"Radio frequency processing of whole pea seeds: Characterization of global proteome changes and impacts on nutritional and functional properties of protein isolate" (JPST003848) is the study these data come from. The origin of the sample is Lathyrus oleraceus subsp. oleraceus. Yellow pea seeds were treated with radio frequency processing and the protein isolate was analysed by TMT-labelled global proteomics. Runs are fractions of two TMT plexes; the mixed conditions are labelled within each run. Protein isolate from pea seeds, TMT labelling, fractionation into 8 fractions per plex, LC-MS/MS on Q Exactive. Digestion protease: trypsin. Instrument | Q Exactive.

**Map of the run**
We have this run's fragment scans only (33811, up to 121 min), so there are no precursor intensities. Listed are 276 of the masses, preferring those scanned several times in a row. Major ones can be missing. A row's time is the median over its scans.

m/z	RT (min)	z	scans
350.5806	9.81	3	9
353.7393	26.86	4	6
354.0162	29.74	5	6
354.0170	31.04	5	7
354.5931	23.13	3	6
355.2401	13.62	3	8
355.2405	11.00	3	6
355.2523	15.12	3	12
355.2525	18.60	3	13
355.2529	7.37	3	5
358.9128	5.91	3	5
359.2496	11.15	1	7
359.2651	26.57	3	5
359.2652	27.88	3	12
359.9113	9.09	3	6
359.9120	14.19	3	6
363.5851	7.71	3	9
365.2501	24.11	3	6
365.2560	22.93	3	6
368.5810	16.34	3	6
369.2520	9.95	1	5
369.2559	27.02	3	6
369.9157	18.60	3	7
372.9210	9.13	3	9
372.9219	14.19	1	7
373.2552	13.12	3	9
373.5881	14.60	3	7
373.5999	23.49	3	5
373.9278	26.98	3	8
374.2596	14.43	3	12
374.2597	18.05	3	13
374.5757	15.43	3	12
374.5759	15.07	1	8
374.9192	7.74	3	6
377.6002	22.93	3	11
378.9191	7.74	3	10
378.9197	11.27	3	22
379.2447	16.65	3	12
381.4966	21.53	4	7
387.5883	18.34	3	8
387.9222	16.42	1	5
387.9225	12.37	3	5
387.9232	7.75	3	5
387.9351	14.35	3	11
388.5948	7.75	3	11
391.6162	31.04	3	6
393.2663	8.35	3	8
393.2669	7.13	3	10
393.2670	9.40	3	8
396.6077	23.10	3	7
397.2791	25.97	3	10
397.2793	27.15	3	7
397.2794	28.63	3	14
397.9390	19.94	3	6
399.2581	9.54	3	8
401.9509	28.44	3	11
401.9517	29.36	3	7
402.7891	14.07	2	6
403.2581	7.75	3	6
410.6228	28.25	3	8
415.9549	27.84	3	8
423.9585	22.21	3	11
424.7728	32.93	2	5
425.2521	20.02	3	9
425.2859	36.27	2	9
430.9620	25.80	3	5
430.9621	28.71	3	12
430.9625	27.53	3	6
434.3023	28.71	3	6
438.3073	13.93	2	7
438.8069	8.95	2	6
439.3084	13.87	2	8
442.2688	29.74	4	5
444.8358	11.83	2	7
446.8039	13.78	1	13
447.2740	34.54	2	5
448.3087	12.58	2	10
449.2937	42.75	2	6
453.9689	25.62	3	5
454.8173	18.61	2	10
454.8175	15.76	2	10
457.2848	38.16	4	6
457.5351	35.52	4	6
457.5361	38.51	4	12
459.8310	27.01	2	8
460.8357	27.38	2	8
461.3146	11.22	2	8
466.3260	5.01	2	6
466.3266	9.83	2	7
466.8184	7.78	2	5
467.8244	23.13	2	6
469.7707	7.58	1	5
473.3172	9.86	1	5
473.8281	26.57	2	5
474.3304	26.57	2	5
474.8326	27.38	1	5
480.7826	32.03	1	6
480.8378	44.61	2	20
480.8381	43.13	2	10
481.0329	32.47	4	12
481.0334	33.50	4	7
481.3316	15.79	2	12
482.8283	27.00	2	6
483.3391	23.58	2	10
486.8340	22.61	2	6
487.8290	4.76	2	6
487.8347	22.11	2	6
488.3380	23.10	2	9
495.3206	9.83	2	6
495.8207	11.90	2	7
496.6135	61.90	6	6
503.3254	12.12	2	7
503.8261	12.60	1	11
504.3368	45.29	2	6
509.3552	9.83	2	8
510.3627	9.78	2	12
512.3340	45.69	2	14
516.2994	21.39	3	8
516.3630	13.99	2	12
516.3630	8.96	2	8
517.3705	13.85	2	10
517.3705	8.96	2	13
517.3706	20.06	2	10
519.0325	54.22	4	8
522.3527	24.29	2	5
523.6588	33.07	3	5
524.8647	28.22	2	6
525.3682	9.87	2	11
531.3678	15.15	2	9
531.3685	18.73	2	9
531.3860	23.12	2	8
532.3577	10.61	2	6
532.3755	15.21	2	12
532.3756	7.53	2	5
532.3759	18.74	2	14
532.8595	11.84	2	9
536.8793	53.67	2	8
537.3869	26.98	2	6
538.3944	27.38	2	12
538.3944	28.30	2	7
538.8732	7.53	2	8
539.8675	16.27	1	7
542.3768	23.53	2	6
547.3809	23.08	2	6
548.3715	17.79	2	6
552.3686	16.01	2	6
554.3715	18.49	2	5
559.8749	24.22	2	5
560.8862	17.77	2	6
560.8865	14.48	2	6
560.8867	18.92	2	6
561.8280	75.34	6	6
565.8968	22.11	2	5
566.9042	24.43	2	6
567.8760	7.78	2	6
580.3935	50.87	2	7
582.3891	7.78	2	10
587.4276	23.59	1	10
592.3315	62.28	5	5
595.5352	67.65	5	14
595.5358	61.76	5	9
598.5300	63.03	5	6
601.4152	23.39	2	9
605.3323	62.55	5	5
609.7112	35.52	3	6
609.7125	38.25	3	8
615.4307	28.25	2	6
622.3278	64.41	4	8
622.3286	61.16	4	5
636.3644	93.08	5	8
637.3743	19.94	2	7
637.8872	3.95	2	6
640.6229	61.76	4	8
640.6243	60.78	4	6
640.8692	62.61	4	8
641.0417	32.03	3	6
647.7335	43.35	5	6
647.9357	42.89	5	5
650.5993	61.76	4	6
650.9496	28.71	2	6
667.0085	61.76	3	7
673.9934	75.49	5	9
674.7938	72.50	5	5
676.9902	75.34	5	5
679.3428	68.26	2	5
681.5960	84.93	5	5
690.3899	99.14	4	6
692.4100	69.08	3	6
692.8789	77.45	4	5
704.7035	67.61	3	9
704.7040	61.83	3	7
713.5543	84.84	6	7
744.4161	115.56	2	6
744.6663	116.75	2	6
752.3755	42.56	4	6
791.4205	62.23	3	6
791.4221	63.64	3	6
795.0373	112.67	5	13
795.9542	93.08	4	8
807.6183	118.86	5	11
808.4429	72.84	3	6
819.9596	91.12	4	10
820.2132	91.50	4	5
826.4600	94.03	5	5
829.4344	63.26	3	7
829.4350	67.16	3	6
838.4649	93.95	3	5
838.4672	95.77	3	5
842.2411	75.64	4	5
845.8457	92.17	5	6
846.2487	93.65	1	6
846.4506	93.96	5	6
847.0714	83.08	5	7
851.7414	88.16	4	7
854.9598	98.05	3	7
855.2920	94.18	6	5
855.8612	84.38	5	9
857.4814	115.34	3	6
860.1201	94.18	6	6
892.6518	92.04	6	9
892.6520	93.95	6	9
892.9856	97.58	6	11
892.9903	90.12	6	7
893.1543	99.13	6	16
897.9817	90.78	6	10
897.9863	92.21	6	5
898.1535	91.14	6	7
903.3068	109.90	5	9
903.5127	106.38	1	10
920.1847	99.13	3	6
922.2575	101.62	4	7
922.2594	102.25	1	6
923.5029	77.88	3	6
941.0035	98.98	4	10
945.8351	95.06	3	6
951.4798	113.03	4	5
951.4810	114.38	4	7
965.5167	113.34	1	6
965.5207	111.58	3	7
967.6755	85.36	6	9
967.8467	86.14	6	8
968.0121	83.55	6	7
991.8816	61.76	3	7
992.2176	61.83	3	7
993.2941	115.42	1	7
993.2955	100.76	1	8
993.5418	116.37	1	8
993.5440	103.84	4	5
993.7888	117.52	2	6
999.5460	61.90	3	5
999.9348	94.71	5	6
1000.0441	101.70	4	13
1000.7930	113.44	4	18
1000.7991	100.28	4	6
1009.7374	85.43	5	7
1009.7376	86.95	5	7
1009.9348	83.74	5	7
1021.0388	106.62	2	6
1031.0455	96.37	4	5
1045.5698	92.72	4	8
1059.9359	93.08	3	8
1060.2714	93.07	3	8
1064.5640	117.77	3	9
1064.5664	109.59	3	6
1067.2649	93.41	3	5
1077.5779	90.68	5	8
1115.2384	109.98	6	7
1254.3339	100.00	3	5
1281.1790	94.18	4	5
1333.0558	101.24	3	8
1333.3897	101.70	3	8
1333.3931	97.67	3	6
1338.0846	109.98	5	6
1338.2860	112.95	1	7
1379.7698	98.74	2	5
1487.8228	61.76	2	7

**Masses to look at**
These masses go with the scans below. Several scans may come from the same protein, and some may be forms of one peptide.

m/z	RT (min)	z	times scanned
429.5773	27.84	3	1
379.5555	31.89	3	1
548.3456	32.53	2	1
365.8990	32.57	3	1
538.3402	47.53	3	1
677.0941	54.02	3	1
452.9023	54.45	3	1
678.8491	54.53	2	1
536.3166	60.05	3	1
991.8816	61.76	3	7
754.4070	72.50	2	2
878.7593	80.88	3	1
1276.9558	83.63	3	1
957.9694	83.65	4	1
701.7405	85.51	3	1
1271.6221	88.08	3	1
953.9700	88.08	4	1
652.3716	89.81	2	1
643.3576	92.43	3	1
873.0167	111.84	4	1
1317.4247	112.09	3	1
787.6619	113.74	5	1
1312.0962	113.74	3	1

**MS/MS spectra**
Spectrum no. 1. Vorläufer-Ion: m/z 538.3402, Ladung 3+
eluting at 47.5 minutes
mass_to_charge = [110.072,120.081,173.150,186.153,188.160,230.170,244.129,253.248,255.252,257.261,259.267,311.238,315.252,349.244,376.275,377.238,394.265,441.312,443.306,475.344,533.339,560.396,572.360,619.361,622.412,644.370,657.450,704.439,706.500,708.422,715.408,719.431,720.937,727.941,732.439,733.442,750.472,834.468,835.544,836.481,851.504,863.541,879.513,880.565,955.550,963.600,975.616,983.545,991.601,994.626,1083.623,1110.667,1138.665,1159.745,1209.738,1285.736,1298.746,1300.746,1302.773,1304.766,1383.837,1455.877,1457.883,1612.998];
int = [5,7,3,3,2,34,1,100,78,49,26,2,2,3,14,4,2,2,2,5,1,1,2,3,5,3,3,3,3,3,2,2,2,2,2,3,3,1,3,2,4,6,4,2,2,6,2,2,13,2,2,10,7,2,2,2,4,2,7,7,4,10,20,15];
Peak labels:
y1 +K[TMT6plex] 376.275
y2 +V 475.344
y3 +F 622.412
y4 +Q 750.472
y5 +E 879.513
b1 +[TMT6plex]-F 377.238
b3 +K[TMT6plex]E 863.541
b4 +Q 991.601
b5 +F 1138.665
y4-NH3 733.442
a1 349.244
a2 706.500
a3 835.544
a4 963.600
a5 1110.667
p 1612.998
F immonium 120.081
cleaved tag 230.170
Putative peptide: [TMT6plex]-FK[TMT6plex]EQFVK[TMT6plex] (high)

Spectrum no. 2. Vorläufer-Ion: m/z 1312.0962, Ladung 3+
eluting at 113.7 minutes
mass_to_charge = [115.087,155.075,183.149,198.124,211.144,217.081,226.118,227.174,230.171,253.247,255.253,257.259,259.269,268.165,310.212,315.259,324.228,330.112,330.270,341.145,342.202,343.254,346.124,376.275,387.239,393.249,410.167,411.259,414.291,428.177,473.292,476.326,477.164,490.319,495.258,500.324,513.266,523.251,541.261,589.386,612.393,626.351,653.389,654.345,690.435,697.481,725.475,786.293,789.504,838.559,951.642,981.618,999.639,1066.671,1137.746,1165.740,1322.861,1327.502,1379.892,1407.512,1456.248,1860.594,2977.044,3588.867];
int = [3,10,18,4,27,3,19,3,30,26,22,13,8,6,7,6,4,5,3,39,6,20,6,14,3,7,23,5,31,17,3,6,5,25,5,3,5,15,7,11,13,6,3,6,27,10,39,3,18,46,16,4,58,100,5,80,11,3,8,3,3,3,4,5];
Peak labels:
y1 +K[TMT6plex] 376.275
y2 +N 490.319
y3 +V 589.386
y4 +T 690.435
y5 +V 789.504
y7 +PI 999.639
y7²⁺ 500.324
y10 +PLL 1322.861
y11 +G 1379.892
b1 +[TMT6plex]-I 343.254
b2 +A 414.291
b4 +PT 612.393
b5 +I 725.475
b6 +L 838.559
b7 +L 951.642
b8 +D 1066.671
b9 +V 1165.740
y2-NH3 473.292
a1 315.259
a5 697.481
a9 1137.746
int. PL-CO 183.149
int. PQ-CO 198.124
int. PL 211.144
int. SE 217.081
int. PQ 226.118
int. IL 227.174
int. GPL 268.165
int. PIV 310.212
int. PLL 324.228
int. PQD 341.145
int. LLD 342.202
int. SEE 346.124
int. PIVT 411.259
int. PQDS 428.177
int. MSEE 477.164
int. PQDSL 541.261
int. PTILLD 653.389
int. PQDSLI 654.345
cleaved tag 230.171
Putative peptide: [TMT6plex]-IAPTILLDVPQDSLIMSEEIFGPLLPIVTVNK[TMT6plex] (high)

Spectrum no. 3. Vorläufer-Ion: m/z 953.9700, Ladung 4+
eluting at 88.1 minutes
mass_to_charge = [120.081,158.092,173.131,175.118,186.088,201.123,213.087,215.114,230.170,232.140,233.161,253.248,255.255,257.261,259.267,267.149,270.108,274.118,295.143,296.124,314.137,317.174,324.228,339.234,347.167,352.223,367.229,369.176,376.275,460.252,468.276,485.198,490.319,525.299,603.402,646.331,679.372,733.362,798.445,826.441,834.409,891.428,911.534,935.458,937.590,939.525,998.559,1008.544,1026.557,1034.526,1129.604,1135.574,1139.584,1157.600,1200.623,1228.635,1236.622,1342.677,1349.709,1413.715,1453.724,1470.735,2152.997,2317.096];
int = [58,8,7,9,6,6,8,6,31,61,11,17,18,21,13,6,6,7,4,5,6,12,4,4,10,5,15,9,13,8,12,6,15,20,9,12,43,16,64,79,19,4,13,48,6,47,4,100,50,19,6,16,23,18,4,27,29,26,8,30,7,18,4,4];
Peak labels:
y1 +R 175.118
y2 +G 232.140
y3 +D 347.167
y4 +L 460.252
y5 +W 646.331
y6 +S 733.362
y7 +T 834.409
y8 +T 935.458
y9 +V 1034.526
y10 +T 1135.574
y11 +T 1236.622
y12 +I 1349.709
b1 +[TMT6plex]-H 367.229
b2 +T 468.276
b3 +G 525.299
b5 +PG 679.372
b6 +F 826.441
b7 +L 939.525
b8 +S 1026.557
b9 +M 1157.600
b10 +A 1228.635
b11 +N 1342.677
b12 +A 1413.715
b13 +G 1470.735
b21 2317.096
y1-NH3 158.092
y2-NH3 215.114
b8-H2O 1008.544
b9-H2O 1139.584
b20-NH3 2152.997
a1 339.234
a6 798.445
a7 911.534
a8 998.559
a9 1129.604
int. AN 186.088
int. LS 201.123
int. PD 213.087
int. FF-CO 267.149
int. GPD 270.108
int. SW 274.118
int. FF 295.143
int. PDT-H2O 296.124
int. PDT 314.137
int. PDTNG 485.198
F immonium 120.081
cleaved tag 230.170
Putative peptide: [TMT6plex]-HTGPGFLSMANAGPDTNGSQFFITTVTTSWLDGR (high)

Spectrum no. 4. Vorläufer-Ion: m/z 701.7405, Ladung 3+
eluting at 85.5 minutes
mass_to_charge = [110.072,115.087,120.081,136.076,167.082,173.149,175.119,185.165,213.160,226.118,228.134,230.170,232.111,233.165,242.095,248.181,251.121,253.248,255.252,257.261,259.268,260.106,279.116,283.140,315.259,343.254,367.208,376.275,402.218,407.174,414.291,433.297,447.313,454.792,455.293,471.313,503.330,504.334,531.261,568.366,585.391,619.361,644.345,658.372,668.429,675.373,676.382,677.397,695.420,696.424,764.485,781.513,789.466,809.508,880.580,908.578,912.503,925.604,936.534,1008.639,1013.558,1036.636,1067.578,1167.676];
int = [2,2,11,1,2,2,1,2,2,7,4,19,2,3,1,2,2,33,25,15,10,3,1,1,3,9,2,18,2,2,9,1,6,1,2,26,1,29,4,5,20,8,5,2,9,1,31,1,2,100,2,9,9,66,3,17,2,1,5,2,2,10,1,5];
Peak labels:
y1 +K[TMT6plex] 376.275
y2 +A 447.313
y3 +G 504.334
y4 +D 619.361
y5 +G 676.382
y6 +I 789.466
y7 +F 936.534
y8 +M 1067.578
b1 +[TMT6plex]-L 343.254
b2 +A 414.291
b3 +G 471.313
b4 +P 568.366
b5 +Q 696.424
b6 +L 809.508
b7 +V 908.578
b8 +Q 1036.636
b9 +M 1167.676
y5-H2O 658.372
a1 315.259
a5 668.429
a6 781.513
a7 880.580
a8 1008.639
int. LV-CO 185.165
int. LV 213.160
int. PQ 226.118
int. VQ 228.134
int. QM-CO 232.111
int. MF-CO 251.121
int. QM 260.106
int. MF 279.116
int. GPQ 283.140
int. QMF 407.174
F immonium 120.081
cleaved tag 230.170
Putative peptide: [TMT6plex]-LAGPQLVQMFIGDGAK[TMT6plex] (high)

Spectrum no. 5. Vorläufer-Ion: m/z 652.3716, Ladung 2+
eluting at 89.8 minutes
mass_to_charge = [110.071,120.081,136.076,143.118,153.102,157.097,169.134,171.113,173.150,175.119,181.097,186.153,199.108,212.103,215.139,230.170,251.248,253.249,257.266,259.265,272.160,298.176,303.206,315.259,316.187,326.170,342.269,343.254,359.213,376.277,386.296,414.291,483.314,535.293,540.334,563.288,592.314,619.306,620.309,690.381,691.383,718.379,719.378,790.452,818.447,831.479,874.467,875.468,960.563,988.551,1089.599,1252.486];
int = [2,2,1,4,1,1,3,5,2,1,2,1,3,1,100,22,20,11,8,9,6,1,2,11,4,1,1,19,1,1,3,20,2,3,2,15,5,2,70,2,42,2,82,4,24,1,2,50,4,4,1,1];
Peak labels:
y2 +PV 215.139
y3 +T 316.187
b1 +[+229.1629]-L 343.254
b2 +A 414.291
b3 +C[+45.9877] 563.288
b4 +G 620.309
b5 +V 719.378
b6 +V 818.447
b7 +G 875.468
b8 +L 988.551
b9 +T 1089.599
y3-H2O 298.176
a1 315.259
a2 386.296
a3 535.293
a4 592.314
a5 691.383
a6 790.452
a8 960.563
int. GL-CO 143.118
int. GV 157.097
int. GL 171.113
int. TP-H2O 181.097
int. TP 199.108
int. GLT 272.160
cleaved tag 230.170
Putative peptide: [+229.1629]-LAC[+45.9877]GVVGLTPV (fairly high)

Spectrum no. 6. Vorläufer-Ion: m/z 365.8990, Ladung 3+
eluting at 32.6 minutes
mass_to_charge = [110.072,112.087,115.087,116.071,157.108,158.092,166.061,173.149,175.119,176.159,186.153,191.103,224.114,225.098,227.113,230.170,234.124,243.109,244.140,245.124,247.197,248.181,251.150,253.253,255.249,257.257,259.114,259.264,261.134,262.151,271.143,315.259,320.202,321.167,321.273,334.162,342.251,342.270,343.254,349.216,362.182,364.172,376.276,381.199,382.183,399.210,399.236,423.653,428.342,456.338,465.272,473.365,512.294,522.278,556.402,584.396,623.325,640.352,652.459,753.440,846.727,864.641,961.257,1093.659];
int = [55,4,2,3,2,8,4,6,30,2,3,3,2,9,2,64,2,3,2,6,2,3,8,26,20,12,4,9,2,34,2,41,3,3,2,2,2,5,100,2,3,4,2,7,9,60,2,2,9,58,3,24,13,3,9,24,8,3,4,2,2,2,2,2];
Peak labels:
y1 +R 175.119
y2 +S 262.151
y3 +H 399.210
y4 +I 512.294
y5 +Q 640.352
y6 +L 753.440
b1 +[TMT6plex]-I 343.254
b2 +L 456.338
b3 +Q 584.396
y1-H2O 157.108
y1-NH3 158.092
y2-H2O 244.140
y2-NH3 245.124
y3-H2O 381.199
y3-NH3 382.183
y3-H2O²⁺ 191.103
y5-NH3 623.325
a1 315.259
a2 428.342
a3 556.402
int. HS 225.098
int. IH 251.150
H immonium 110.072
R-NH3 immonium 112.087
cleaved tag 230.170
Putative peptide: [TMT6plex]-ILQIHSR (high)

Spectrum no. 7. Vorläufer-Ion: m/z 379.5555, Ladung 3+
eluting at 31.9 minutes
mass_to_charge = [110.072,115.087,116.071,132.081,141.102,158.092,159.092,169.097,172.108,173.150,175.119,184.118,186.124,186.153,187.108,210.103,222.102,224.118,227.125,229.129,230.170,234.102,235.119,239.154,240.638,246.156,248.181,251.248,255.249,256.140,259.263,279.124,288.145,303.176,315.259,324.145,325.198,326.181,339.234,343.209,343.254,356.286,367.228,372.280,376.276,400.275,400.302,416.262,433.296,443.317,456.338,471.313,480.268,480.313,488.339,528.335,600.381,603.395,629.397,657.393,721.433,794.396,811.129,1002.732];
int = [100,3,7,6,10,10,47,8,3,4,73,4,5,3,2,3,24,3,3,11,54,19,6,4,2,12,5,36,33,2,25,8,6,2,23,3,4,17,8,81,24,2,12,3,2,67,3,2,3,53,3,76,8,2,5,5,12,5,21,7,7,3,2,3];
Peak labels:
y1 +R 175.119
y2 +A 246.156
y3 +P 343.209
y3²⁺ 172.108
y4 +H 480.268
y4²⁺ 240.638
b1 +[TMT6plex]-I 343.254
b2 +G 400.275
b3 +A 471.313
b4 +W 657.393
y1-NH3 158.092
y2-NH3 229.129
y3-H2O 325.198
y3-NH3 326.181
a1 315.259
a2 372.280
a3 443.317
a4 629.397
int. PA-CO 141.102
int. PA 169.097
int. HP 235.119
int. WH 324.145
H immonium 110.072
W immonium 159.092
cleaved tag 230.170
Putative peptide: [TMT6plex]-IGAWHPAR (high)

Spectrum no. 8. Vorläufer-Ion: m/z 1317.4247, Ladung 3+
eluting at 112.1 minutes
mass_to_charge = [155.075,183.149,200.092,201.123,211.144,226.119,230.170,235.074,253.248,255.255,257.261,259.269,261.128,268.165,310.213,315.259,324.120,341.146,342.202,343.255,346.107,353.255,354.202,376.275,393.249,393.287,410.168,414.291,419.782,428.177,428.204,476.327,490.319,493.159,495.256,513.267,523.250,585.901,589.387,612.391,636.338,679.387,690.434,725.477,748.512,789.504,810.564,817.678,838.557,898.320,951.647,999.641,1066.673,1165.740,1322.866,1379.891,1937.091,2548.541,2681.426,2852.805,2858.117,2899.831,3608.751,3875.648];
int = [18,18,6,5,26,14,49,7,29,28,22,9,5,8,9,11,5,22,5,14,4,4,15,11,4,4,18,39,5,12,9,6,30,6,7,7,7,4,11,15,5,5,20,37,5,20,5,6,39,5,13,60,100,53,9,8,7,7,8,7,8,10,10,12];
Compared with scan 2, this peptide measures about 15.99 Da heavier. Shared peaks include that scan's y1, y2, y3, y4, y5, y7, y10 and y11.
Peak labels:
y1 +K[TMT6plex] 376.275
y2 +N 490.319
y3 +V 589.387
y4 +T 690.434
y5 +V 789.504
y7 +PI 999.641
y10 +PLL 1322.866
y11 +G 1379.891
b1 +[TMT6plex]-I 343.255
b2 +A 414.291
b4 +PT 612.391
b5 +I 725.477
b6 +L 838.557
b7 +L 951.647
b8 +D 1066.673
b9 +V 1165.740
a1 315.259
a6 810.564
int. PL-CO 183.149
int. SL 201.123
int. PL 211.144
int. PQ 226.119
int. M[Oxidation]S 235.074
int. IM[Oxidation] 261.128
int. GPL 268.165
int. PIV 310.213
int. PQD 341.146
int. LLD 342.202
int. PQDS 428.177
int. M[Oxidation]SEE 493.159
cleaved tag 230.170
Putative peptide: [TMT6plex]-IAPTILLDVPQDSLIM[Oxidation]SEEIFGPLLPIVTVNK[TMT6plex] (high)

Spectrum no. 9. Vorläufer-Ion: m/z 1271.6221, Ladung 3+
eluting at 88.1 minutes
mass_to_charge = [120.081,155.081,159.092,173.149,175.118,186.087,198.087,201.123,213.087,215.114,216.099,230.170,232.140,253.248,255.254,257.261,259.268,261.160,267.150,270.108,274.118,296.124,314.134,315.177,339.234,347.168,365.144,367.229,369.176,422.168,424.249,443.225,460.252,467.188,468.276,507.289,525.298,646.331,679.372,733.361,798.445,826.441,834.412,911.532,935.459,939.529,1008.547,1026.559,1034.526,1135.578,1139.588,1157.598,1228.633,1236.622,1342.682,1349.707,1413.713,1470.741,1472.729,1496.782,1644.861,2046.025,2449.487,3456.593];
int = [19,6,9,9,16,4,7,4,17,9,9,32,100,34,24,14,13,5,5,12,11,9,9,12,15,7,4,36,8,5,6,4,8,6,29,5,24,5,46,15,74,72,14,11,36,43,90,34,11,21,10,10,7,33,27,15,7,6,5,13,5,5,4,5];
The same neutral mass as scan 3, at another charge and at about the same time. Shared peaks include that scan's y5, y6, y7, y8, y9, y10, y11 and y12.
Peak labels:
y1 +R 175.118
y2 +G 232.140
y3 +D 347.168
y4 +L 460.252
y5 +W 646.331
y6 +S 733.361
y7 +T 834.412
y8 +T 935.459
y9 +V 1034.526
y10 +T 1135.578
y11 +T 1236.622
y12 +I 1349.707
y13 +F 1496.782
b1 +[TMT6plex]-H 367.229
b2 +T 468.276
b3 +G 525.298
b5 +PG 679.372
b6 +F 826.441
b7 +L 939.529
b8 +S 1026.559
b9 +M 1157.598
b10 +A 1228.633
b11 +N 1342.682
b12 +A 1413.713
b13 +G 1470.741
y2-NH3 215.114
y4-NH3 443.225
b3-H2O 507.289
b8-H2O 1008.547
b9-H2O 1139.588
a1 339.234
a6 798.445
a7 911.532
int. GP 155.081
int. AN 186.087
int. TN-H2O 198.087
int. LS 201.123
int. PD 213.087
int. TN 216.099
int. FL 261.160
int. GPD 270.108
int. SW 274.118
int. PDT-H2O 296.124
int. PDT 314.134
F immonium 120.081
W immonium 159.092
cleaved tag 230.170
Putative peptide: [TMT6plex]-HTGPGFLSMANAGPDTNGSQFFITTVTTSWLDGR (high)

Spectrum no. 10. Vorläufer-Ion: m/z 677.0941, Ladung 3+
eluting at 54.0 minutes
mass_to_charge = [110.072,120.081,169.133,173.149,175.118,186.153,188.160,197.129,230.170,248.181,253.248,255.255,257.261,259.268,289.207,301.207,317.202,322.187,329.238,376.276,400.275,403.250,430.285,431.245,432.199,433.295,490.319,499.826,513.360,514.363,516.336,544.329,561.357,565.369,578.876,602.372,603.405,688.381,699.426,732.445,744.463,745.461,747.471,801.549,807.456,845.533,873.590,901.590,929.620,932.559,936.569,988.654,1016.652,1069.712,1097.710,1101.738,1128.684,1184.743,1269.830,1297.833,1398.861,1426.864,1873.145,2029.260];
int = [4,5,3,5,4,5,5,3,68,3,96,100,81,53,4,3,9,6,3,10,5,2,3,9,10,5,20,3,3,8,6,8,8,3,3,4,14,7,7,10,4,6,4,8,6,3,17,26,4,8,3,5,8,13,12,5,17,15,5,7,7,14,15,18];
Peak labels:
y1 +K[TMT6plex] 376.276
y2 +G 433.295
y3 +G 490.319
y4 +L 603.405
y5 +E 732.445
y6 +L 845.533
y7 +S 932.559
y9 +PV 1128.684
b1 +[TMT6plex]-S 317.202
b2 +N 431.245
b3 +L 544.329
b4 +K[TMT6plex] 901.590
b5²⁺ +P 499.826
b6 +V 1097.710
b7 +S 1184.743
b8 +L 1297.833
b9 +E 1426.864
a1 289.207
a2 403.250
a3 516.336
a4 873.590
a6 1069.712
a8 1269.830
p 2029.260
cleaved tag 230.170
Putative peptide: [TMT6plex]-SNLK[TMT6plex]PVSLELGGK[TMT6plex] (high)

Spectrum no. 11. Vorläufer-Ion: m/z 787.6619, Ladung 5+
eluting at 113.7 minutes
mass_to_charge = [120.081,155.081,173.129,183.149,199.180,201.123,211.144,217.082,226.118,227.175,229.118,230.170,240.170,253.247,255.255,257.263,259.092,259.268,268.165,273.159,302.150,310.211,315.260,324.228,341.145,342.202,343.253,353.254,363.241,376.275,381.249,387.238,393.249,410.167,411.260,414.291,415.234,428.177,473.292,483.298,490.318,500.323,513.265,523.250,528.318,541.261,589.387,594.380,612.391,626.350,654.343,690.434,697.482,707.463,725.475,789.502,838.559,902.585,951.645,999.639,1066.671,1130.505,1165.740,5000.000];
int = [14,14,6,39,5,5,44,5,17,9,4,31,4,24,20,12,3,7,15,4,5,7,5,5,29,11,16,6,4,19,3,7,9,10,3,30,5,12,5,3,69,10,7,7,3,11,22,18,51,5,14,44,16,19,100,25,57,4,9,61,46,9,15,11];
The same neutral mass as scan 2, at another charge and at about the same time. Recurring here: that scan's b9, y1, y2, y3, y4, y5, y7 and y7²⁺.
Peak labels:
y1 +K[TMT6plex] 376.275
y2 +N 490.318
y3 +V 589.387
y4 +T 690.434
y5 +V 789.502
y6 +I 902.585
y7 +P 999.639
y7²⁺ 500.323
b1 +[TMT6plex]-I 343.253
b2 +A 414.291
b4 +PT 612.391
b5 +I 725.475
b6 +L 838.559
b7 +L 951.645
b8 +D 1066.671
b9 +V 1165.740
y2-NH3 473.292
b4-H2O 594.380
b5-H2O 707.463
a1 315.260
a5 697.482
int. GP 155.081
int. SL-CO 173.129
int. PL-CO 183.149
int. IL-CO 199.180
int. SL 201.123
int. PL 211.144
int. SE 217.082
int. PQ 226.118
int. IL 227.175
int. LD 229.118
int. EE 259.092
int. GPL 268.165
int. FGP 302.150
int. PIV 310.211
int. PLL 324.228
int. PQD 341.145
int. LLD 342.202
int. GPLL 381.249
int. PIVT 411.260
int. IFGP 415.234
int. PQDS 428.177
int. PQDSL 541.261
int. PQDSLI 654.343
F immonium 120.081
cleaved tag 230.170
Putative peptide: [TMT6plex]-IAPTILLDVPQDSLIMSEEIFGPLLPIVTVNK[TMT6plex] (fairly high)

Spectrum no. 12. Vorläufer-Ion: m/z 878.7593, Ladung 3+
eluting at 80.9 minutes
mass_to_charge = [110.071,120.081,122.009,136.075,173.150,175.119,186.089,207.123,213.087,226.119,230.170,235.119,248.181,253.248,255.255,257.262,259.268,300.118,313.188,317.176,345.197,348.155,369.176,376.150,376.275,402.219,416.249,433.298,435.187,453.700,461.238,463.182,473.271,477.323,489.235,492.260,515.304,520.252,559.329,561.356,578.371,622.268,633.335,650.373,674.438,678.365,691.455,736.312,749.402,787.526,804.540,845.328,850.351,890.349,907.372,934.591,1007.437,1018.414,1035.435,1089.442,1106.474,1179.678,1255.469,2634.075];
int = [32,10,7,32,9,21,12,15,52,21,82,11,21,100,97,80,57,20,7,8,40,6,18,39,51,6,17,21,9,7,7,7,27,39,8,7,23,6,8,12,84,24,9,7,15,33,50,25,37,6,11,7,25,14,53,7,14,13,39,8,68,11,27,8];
Peak labels:
y1 +K[+229.1629] 376.275
y2 +T 477.323
y3 +T 578.371
y4 +I 691.455
y5 +L 804.540
y8 +PDY 1179.678
b1 +[+229.1629]-W 416.249
b2 +G 473.271
b3 +C[+45.9877] 622.268
b4 +N 736.312
b5 +N 850.351
b6 +G 907.372
b7 +Q 1035.435
b8 +A 1106.474
b9 +C[+45.9877] 1255.469
b6-NH3 890.349
b7-NH3 1018.414
b8-NH3 1089.442
a7 1007.437
int. SPD 300.118
int. PDY 376.150
int. SPDY 463.182
int. PDYL 489.235
Y immonium 136.075
cleaved tag 230.170
Putative peptide: [+229.1629]-WGC[+45.9877]NNGQAC[+45.9877]ISPDYLITTK[+229.1629] (medium); alternatively [+229.1629]-WGC[+45.9877]NNGQAC[+45.9877]ISPDYIITTK[+229.1629] (very low)
The I/L forms fit the peaks equally well.

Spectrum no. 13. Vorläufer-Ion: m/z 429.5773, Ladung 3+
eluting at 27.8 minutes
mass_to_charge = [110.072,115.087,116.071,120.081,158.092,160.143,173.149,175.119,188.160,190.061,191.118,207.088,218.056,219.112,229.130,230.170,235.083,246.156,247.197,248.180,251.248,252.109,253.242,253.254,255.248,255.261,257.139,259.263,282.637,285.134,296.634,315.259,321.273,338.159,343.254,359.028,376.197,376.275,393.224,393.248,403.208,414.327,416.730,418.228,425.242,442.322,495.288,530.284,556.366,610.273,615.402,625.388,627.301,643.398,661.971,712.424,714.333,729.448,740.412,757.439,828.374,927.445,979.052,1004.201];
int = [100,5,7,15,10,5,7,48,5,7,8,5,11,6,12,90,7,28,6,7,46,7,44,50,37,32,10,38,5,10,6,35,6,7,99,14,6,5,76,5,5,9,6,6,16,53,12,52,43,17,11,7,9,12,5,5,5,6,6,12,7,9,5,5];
Peak labels:
y1 +R 175.119
y2 +A 246.156
y3 +F 393.224
y4 +H 530.284
b1 +[TMT6plex]-I 343.254
b2 +V 442.322
b3 +N 556.366
b4 +S 643.398
b5 +N 757.439
y1-NH3 158.092
y2-NH3 229.130
y3-NH3 376.197
y5-NH3 627.301
y6-NH3 714.333
y7-NH3 828.374
y8-NH3 927.445
b4-H2O 625.388
b5-NH3 740.412
a1 315.259
a2 414.327
a4 615.402
a5 729.448
int. FA-CO 191.118
int. FA 219.112
int. NH 252.109
int. HF-CO 257.139
int. HF 285.134
H immonium 110.072
F immonium 120.081
cleaved tag 230.170
Putative peptide: [TMT6plex]-IVNSNHFAR (high)

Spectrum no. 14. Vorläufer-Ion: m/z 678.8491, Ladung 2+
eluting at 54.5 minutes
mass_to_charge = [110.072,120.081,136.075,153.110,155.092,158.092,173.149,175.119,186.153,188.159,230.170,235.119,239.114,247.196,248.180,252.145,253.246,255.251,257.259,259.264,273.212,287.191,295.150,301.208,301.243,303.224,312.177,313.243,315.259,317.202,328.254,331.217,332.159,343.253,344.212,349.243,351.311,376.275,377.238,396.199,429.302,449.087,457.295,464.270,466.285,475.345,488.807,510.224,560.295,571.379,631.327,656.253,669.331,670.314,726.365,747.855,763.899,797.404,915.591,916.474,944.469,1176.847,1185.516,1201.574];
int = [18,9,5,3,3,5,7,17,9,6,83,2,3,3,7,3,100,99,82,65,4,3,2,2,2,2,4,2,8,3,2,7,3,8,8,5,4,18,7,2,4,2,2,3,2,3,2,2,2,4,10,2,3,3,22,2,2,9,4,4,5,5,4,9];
Peak labels:
y1 +R 175.119
y2 +H 312.177
y4 +FT 560.295
y5 +A 631.327
b1 +[TMT6plex]-F 377.238
b2 +S 464.270
b4 +FD 726.365
b5 +A 797.404
b6 +F 944.469
y1-NH3 158.092
y2-NH3 295.150
y3-NH3 396.199
a1 349.243
a6 916.474
H immonium 110.072
F immonium 120.081
cleaved tag 230.170
Putative peptide: [TMT6plex]-FSFDAFTHR (high)

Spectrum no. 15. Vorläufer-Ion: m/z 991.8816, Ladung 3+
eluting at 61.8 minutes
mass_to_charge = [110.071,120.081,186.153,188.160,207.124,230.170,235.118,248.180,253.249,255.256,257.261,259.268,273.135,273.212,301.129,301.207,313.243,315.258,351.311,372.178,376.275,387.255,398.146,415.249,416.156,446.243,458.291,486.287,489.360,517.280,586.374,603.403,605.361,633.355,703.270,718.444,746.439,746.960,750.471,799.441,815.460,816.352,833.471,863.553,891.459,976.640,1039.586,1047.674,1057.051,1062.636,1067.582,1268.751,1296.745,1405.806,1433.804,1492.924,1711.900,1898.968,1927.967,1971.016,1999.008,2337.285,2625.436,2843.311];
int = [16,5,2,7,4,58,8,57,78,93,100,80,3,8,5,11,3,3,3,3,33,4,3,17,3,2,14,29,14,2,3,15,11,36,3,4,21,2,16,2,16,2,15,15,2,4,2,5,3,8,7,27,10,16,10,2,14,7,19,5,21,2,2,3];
Peak labels: no assignments
Putative peptide: unassigned

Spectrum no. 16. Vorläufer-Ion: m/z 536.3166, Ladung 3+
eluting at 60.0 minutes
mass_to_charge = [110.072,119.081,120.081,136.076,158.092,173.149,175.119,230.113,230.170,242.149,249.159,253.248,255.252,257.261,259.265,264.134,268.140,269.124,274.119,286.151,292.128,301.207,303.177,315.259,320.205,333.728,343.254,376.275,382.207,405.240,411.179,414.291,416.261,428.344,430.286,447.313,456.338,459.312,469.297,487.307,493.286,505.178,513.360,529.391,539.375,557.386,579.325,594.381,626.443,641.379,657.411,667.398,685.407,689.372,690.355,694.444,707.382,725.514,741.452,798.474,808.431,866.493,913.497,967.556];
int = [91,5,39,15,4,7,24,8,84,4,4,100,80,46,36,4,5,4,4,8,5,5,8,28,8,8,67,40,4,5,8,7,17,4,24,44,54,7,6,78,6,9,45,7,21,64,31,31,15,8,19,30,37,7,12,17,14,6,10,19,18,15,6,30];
Peak labels:
y1 +K[TMT6plex] 376.275
y2 +A 447.313
y3 +F 594.381
y4 +F 741.452
y5 +G 798.474
y6 +N[Deamidated] 913.497
b1 +[TMT6plex]-L 343.254
b2 +L 456.338
b3 +T 557.386
b4 +H 694.444
b5²⁺ +N[Deamidated] 405.240
b6 +G 866.493
y2-NH3 430.286
b3-H2O 539.375
a1 315.259
a2 428.344
a3 529.391
H immonium 110.072
F immonium 120.081
cleaved tag 230.170
Putative peptide: [TMT6plex]-LLTHN[Deamidated]GFFAK[TMT6plex] (high)

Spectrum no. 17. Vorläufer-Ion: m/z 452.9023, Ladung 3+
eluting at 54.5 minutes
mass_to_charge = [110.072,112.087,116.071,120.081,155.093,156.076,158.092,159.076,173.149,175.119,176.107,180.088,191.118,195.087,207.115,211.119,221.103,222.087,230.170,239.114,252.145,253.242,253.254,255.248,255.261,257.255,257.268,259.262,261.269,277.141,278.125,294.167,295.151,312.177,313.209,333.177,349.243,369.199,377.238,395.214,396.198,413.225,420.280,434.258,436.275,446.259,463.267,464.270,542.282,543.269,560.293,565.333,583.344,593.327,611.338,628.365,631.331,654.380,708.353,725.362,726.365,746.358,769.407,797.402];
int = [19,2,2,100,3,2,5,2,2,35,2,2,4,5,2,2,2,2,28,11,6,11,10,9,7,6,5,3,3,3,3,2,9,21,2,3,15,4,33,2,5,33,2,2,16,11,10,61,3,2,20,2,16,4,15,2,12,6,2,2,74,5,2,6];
Same neutral mass as scan 14, at another charge and at about the same time. The peaks in common include that scan's b1, b2, b4, b5, y1, y2, y4 and y5.
Peak labels:
y1 +R 175.119
y2 +H 312.177
y3 +T 413.225
y3²⁺ 207.115
y4 +F 560.293
y5 +A 631.331
y6 +D 746.358
b1 +[TMT6plex]-F 377.238
b2 +S 464.270
b3 +F 611.338
b4 +D 726.365
b5 +A 797.402
y1-NH3 158.092
y2-H2O 294.167
y2-NH3 295.151
y3-H2O 395.214
y3-NH3 396.198
y4-H2O 542.282
y4-NH3 543.269
b2-H2O 446.259
b3-H2O 593.327
b4-H2O 708.353
a1 349.243
a2 436.275
a3 583.344
a5 769.407
int. TH-CO 211.119
int. TH-H2O 221.103
int. TH 239.114
H immonium 110.072
R-NH3 immonium 112.087
F immonium 120.081
cleaved tag 230.170
Putative peptide: [TMT6plex]-FSFDAFTHR (high)

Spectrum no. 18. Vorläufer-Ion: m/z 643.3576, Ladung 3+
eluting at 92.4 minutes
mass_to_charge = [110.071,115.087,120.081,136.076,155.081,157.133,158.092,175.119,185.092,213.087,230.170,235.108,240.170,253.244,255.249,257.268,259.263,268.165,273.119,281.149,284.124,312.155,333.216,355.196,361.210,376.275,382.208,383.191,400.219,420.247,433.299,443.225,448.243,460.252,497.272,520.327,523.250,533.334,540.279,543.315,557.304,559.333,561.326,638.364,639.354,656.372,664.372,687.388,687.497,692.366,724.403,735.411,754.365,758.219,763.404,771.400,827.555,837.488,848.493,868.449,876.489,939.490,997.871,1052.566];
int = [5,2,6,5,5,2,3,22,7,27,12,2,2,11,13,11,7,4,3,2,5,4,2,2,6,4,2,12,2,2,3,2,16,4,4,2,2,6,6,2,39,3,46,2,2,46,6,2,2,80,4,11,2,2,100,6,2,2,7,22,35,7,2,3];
Peak labels:
y1 +R 175.119
y4 +GLD 460.252
y5 +P 557.304
y6 +V 656.372
y7 +D 771.400
y8 +P 868.449
y9 +A 939.490
y10 +I 1052.566
b1 +[TMT6plex]-M 361.210
b2 +S 448.243
b3 +L 561.326
b4 +M 692.366
b5 +A 763.404
b6 +L 876.489
y1-NH3 158.092
y2-NH3 273.119
y4-NH3 443.225
y5-NH3 540.279
y6-H2O 638.364
y7-NH3 754.365
b3-H2O 543.315
a1 333.216
a2 420.247
a3 533.334
a4 664.372
a5 735.411
a6 848.493
int. PG 155.081
int. PD-CO 185.092
int. PD 213.087
int. PGL 268.165
int. APD 284.124
int. PDV 312.155
int. APDV 383.191
cleaved tag 230.170
Putative peptide: [TMT6plex]-MSLMALIAPDVPGLDR (high)

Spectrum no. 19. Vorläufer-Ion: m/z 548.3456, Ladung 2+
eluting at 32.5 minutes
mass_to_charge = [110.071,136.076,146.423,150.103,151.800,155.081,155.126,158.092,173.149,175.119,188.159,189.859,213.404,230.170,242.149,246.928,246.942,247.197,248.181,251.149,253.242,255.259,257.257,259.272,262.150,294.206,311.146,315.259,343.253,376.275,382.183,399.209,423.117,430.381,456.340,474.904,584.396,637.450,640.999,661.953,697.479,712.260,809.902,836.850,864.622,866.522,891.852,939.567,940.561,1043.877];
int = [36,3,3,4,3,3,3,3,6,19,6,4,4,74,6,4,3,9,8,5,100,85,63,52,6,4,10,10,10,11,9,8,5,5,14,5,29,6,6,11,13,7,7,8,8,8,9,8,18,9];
Same neutral mass as scan 6, in a different charge state and at about the same time. Recurring here: scan 6's b1, b2, b3, y1, y2 and y3.
Peak labels:
y1 +R 175.119
y2 +S 262.150
y3 +H 399.209
b1 +[TMT6plex]-I 343.253
b2 +L 456.340
b3 +Q 584.396
b4 +I 697.479
y1-NH3 158.092
y3-NH3 382.183
a1 315.259
H immonium 110.071
cleaved tag 230.170
Putative peptide: [TMT6plex]-ILQIHSR (high)

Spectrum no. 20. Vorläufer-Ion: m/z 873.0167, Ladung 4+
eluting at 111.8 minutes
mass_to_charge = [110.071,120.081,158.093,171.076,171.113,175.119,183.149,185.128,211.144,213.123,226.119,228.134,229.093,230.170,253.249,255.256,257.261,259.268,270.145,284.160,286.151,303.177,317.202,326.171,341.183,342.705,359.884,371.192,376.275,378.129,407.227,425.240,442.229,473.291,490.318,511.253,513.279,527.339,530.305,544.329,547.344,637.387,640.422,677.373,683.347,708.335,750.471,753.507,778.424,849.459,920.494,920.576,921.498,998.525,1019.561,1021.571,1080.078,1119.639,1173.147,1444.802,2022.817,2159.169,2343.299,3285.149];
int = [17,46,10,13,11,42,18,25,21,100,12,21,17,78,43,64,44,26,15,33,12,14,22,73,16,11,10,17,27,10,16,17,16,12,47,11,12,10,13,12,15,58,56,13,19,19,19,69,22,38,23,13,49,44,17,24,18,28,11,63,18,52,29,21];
Peak labels:
y1 +K[TMT6plex] 376.275
y2 +N 490.318
y3 +F 637.387
y4 +L 750.471
y6 +GI 920.576
b1 +[TMT6plex]-S 317.202
b3 +PL 527.339
b4 +L 640.422
b5 +I 753.507
b16 2159.169
b16²⁺ 1080.078
b18 +LA 2343.299
y2-NH3 473.291
int. FDD 378.129
int. DK[TMT6plex]A 544.329
F immonium 120.081
cleaved tag 230.170
Putative peptide: [TMT6plex]-SPLLIFDDADVDK[TMT6plex]AAELALIGILFNK[TMT6plex] (fairly high)

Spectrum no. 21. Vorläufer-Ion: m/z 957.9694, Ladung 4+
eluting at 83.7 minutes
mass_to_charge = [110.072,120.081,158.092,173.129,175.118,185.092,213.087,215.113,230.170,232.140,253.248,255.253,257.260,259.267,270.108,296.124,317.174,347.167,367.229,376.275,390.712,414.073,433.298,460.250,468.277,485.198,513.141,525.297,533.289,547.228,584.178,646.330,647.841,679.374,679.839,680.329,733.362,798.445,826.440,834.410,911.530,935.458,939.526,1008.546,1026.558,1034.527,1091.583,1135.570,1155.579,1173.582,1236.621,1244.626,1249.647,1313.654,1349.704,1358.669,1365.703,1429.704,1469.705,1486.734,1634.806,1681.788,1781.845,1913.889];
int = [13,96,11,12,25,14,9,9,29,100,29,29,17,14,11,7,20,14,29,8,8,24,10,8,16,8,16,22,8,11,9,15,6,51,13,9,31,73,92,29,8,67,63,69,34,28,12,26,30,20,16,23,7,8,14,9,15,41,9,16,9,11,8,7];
Relative to scan 3, this peptide measures about 16.00 Da heavier. Recurring here: scan 3's y5, y6, y7, y8, y9, y10, y11 and y12. Moved by the same mass: scan 3's b9 to 1173.582, b10 to 1244.626, b11 to 1358.669, b12 to 1429.704, b13 to 1486.734.
Peak labels:
y1 +R 175.118
y2 +G 232.140
y3 +D 347.167
y4 +L 460.250
y5 +W 646.330
y6 +S 733.362
y7 +T 834.410
y8 +T 935.458
y9 +V 1034.527
y10 +T 1135.570
y11 +T 1236.621
y12 +I 1349.704
b1 +[TMT6plex]-H 367.229
b2 +T 468.277
b3 +G 525.297
b5 +PG 679.374
b6 +F 826.440
b7 +L 939.526
b8 +S 1026.558
b9 +M[Oxidation] 1173.582
b10 +A 1244.626
b11 +N 1358.669
b11²⁺ 679.839
b12 +A 1429.704
b13 +G 1486.734
b17 1913.889
y1-NH3 158.092
y2-NH3 215.113
b8-H2O 1008.546
b9-H2O 1155.579
b12-CH4SO 1365.703
b13-NH3 1469.705
b15-CH4SO 1634.806
b15-NH3 1681.788
b16-H2O 1781.845
a6 798.445
a7 911.530
int. PD-CO 185.092
int. PD 213.087
int. GPD 270.108
int. PDTNG 485.198
H immonium 110.072
F immonium 120.081
cleaved tag 230.170
Putative peptide: [TMT6plex]-HTGPGFLSM[Oxidation]ANAGPDTNGSQFFITTVTTSWLDGR (high)

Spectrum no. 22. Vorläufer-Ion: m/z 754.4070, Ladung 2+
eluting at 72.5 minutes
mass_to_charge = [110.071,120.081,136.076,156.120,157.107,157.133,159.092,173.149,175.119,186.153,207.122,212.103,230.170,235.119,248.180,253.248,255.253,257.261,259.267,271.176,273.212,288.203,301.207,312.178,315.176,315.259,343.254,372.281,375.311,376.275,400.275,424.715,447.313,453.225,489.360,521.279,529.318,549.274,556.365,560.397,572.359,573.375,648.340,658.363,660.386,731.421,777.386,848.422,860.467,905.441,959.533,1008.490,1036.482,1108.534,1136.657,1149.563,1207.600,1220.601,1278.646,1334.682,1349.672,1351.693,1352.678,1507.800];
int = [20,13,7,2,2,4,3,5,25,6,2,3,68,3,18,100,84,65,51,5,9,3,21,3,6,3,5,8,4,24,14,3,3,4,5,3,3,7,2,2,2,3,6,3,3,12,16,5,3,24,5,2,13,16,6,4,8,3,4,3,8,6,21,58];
Peak labels:
y1 +R 175.119
y2 +L 288.203
y6 660.386
y7 +A 731.421
y8 +E 860.467
y9 +V 959.533
y10 +C[+45.9877] 1108.534
y11 +V 1207.600
b1 +[+229.1629]-A 301.207
b2 +V 400.275
b3 +C[+45.9877] 549.274
b4 +V 648.340
b5 +E 777.386
b6 +A 848.422
b7 +G 905.441
b8 +M 1036.482
b9 +L 1149.563
b10 +A 1220.601
y1-H2O 157.107
y2-NH3 271.176
a1 273.212
a2 372.281
a3 521.279
a8 1008.490
p 1507.800
cleaved tag 230.170
Putative peptide: [+229.1629]-AVC[+45.9877]VEAGMLALR (fairly high)

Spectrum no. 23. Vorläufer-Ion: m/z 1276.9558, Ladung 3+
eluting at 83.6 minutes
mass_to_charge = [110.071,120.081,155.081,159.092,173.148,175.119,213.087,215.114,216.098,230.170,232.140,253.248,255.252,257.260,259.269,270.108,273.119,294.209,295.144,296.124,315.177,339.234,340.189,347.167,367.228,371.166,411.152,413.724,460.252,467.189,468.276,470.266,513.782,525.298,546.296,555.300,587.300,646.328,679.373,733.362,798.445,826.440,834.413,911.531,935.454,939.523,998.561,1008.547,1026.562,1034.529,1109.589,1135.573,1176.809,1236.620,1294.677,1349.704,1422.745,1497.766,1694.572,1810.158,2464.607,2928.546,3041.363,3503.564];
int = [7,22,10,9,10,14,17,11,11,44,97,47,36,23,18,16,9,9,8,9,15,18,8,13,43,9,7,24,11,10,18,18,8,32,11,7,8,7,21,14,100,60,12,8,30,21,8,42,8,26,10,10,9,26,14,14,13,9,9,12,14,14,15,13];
The same neutral mass as scan 21, in a different charge state and at about the same time. Recurring here: scan 21's y5, y6, y7, y8, y9, y10, y11 and y12.
Peak labels:
y1 +R 175.119
y2 +G 232.140
y3 +D 347.167
y4 +L 460.252
y5 +W 646.328
y6 +S 733.362
y7 +T 834.413
y8 +T 935.454
y9 +V 1034.529
y10 +T 1135.573
y11 +T 1236.620
y12 +I 1349.704
b1 +[TMT6plex]-H 367.228
b2 +T 468.276
b3 +G 525.298
b5 +PG 679.373
b5²⁺ 340.189
b6 +F 826.440
b6²⁺ 413.724
b7 +L 939.523
b7²⁺ 470.266
b8 +S 1026.562
b8²⁺ 513.782
b9²⁺ +M[Oxidation] 587.300
y2-NH3 215.114
b8-H2O 1008.547
b9-CH4SO 1109.589
b11-CH4SO 1294.677
a1 339.234
a6 798.445
a7 911.531
a8 998.561
int. GP 155.081
int. PD 213.087
int. TN 216.098
int. GPD 270.108
int. TNG 273.119
int. FF 295.144
H immonium 110.071
F immonium 120.081
W immonium 159.092
cleaved tag 230.170
Putative peptide: [TMT6plex]-HTGPGFLSM[Oxidation]ANAGPDTNGSQFFITTVTTSWLDGR (high)

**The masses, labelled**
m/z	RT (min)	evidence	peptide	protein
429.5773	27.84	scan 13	[TMT6plex]-IVNSNHFAR	Aldehyde dehydrogenase (A0A9D5AFH7)
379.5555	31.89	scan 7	[TMT6plex]-IGAWHPAR	60S ribosomal protein L3 (A0A9D4WFY5)
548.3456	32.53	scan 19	[TMT6plex]-ILQIHSR	TATA-binding protein (A0A9D5H0W8)
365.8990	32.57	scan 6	[TMT6plex]-ILQIHSR	TATA-binding protein (A0A9D5H0W8)
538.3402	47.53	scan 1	[TMT6plex]-FK[TMT6plex]EQFVK[TMT6plex]	Aldehyde dehydrogenase (A0A9D5AFH7)
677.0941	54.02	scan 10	[TMT6plex]-SNLK[TMT6plex]PVSLELGGK[TMT6plex]	Aldehyde dehydrogenase 1 (A0A9D4YQ55)
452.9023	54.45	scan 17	[TMT6plex]-FSFDAFTHR	Aldehyde dehydrogenase (A0A9D5AFH7)
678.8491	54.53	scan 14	[TMT6plex]-FSFDAFTHR	Aldehyde dehydrogenase (A0A9D5AFH7)
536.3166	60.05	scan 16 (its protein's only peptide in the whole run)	[TMT6plex]-LLTHN[Deamidated]GFFAK[TMT6plex]	HMM1 (or a close relative) (rests on one peptide)
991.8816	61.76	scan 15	unknown	-
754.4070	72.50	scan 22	[+229.1629]-AVC[+45.9877]VEAGMLALR	TATA-binding protein (A0A9D5H0W8)
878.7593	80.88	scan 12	[+229.1629]-WGC[+45.9877]NNGQAC[+45.9877]ISPDYLITTK[+229.1629] (I or L uncertain)	Aldehyde dehydrogenase (A0A9D5AFH7)
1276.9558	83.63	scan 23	[TMT6plex]-HTGPGFLSM[Oxidation]ANAGPDTNGSQFFITTVTTSWLDGR	Peptidyl-prolyl cis-trans isomerase (A0A9D4WVJ0)
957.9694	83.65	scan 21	[TMT6plex]-HTGPGFLSM[Oxidation]ANAGPDTNGSQFFITTVTTSWLDGR	Peptidyl-prolyl cis-trans isomerase (A0A9D4WVJ0)
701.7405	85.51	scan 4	[TMT6plex]-LAGPQLVQMFIGDGAK[TMT6plex]	TATA-binding protein (A0A9D5H0W8)
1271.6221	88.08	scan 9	[TMT6plex]-HTGPGFLSMANAGPDTNGSQFFITTVTTSWLDGR	Peptidyl-prolyl cis-trans isomerase (A0A9D4WVJ0)
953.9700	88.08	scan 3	[TMT6plex]-HTGPGFLSMANAGPDTNGSQFFITTVTTSWLDGR	Peptidyl-prolyl cis-trans isomerase (A0A9D4WVJ0)
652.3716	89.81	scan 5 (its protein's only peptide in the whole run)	[+229.1629]-LAC[+45.9877]GVVGLTPV	SODCP (rests on one peptide)
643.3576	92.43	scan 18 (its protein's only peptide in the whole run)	[TMT6plex]-MSLMALIAPDVPGLDR	5'-deoxynucleotidase (A0A9D4X774) (rests on one peptide)
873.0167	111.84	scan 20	[TMT6plex]-SPLLIFDDADVDK[TMT6plex]AAELALIGILFNK[TMT6plex]	Aldehyde dehydrogenase 1 (A0A9D4YQ55)
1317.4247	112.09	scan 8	[TMT6plex]-IAPTILLDVPQDSLIM[Oxidation]SEEIFGPLLPIVTVNK[TMT6plex]	Aldehyde dehydrogenase (A0A9D5AFH7)
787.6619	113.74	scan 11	[TMT6plex]-IAPTILLDVPQDSLIMSEEIFGPLLPIVTVNK[TMT6plex]	Aldehyde dehydrogenase (A0A9D5AFH7)
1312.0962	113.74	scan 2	[TMT6plex]-IAPTILLDVPQDSLIMSEEIFGPLLPIVTVNK[TMT6plex]	Aldehyde dehydrogenase (A0A9D5AFH7)

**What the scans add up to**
- Scans 1, 2, 8, 11, 12, 13, 14 and 17: 5 peptides of Aldehyde dehydrogenase (KIW84_052623, A0A9D5AFH7). These scans cover residues 241-259, 290-298, 325-356, 382-388 and 426-434 of its 480 residues.
- Scans 4, 6, 19 and 22: 3 peptides of TATA-binding protein (KIW84_015806, A0A9D5H0W8). These scans cover residues 235-250, 349-355 and 382-393 of its 423 residues.
- Scans 10 and 20: 2 peptides of Aldehyde dehydrogenase 1 (KIW84_011059, A0A9D4YQ55). These scans cover residues 285-323 of its 526 residues.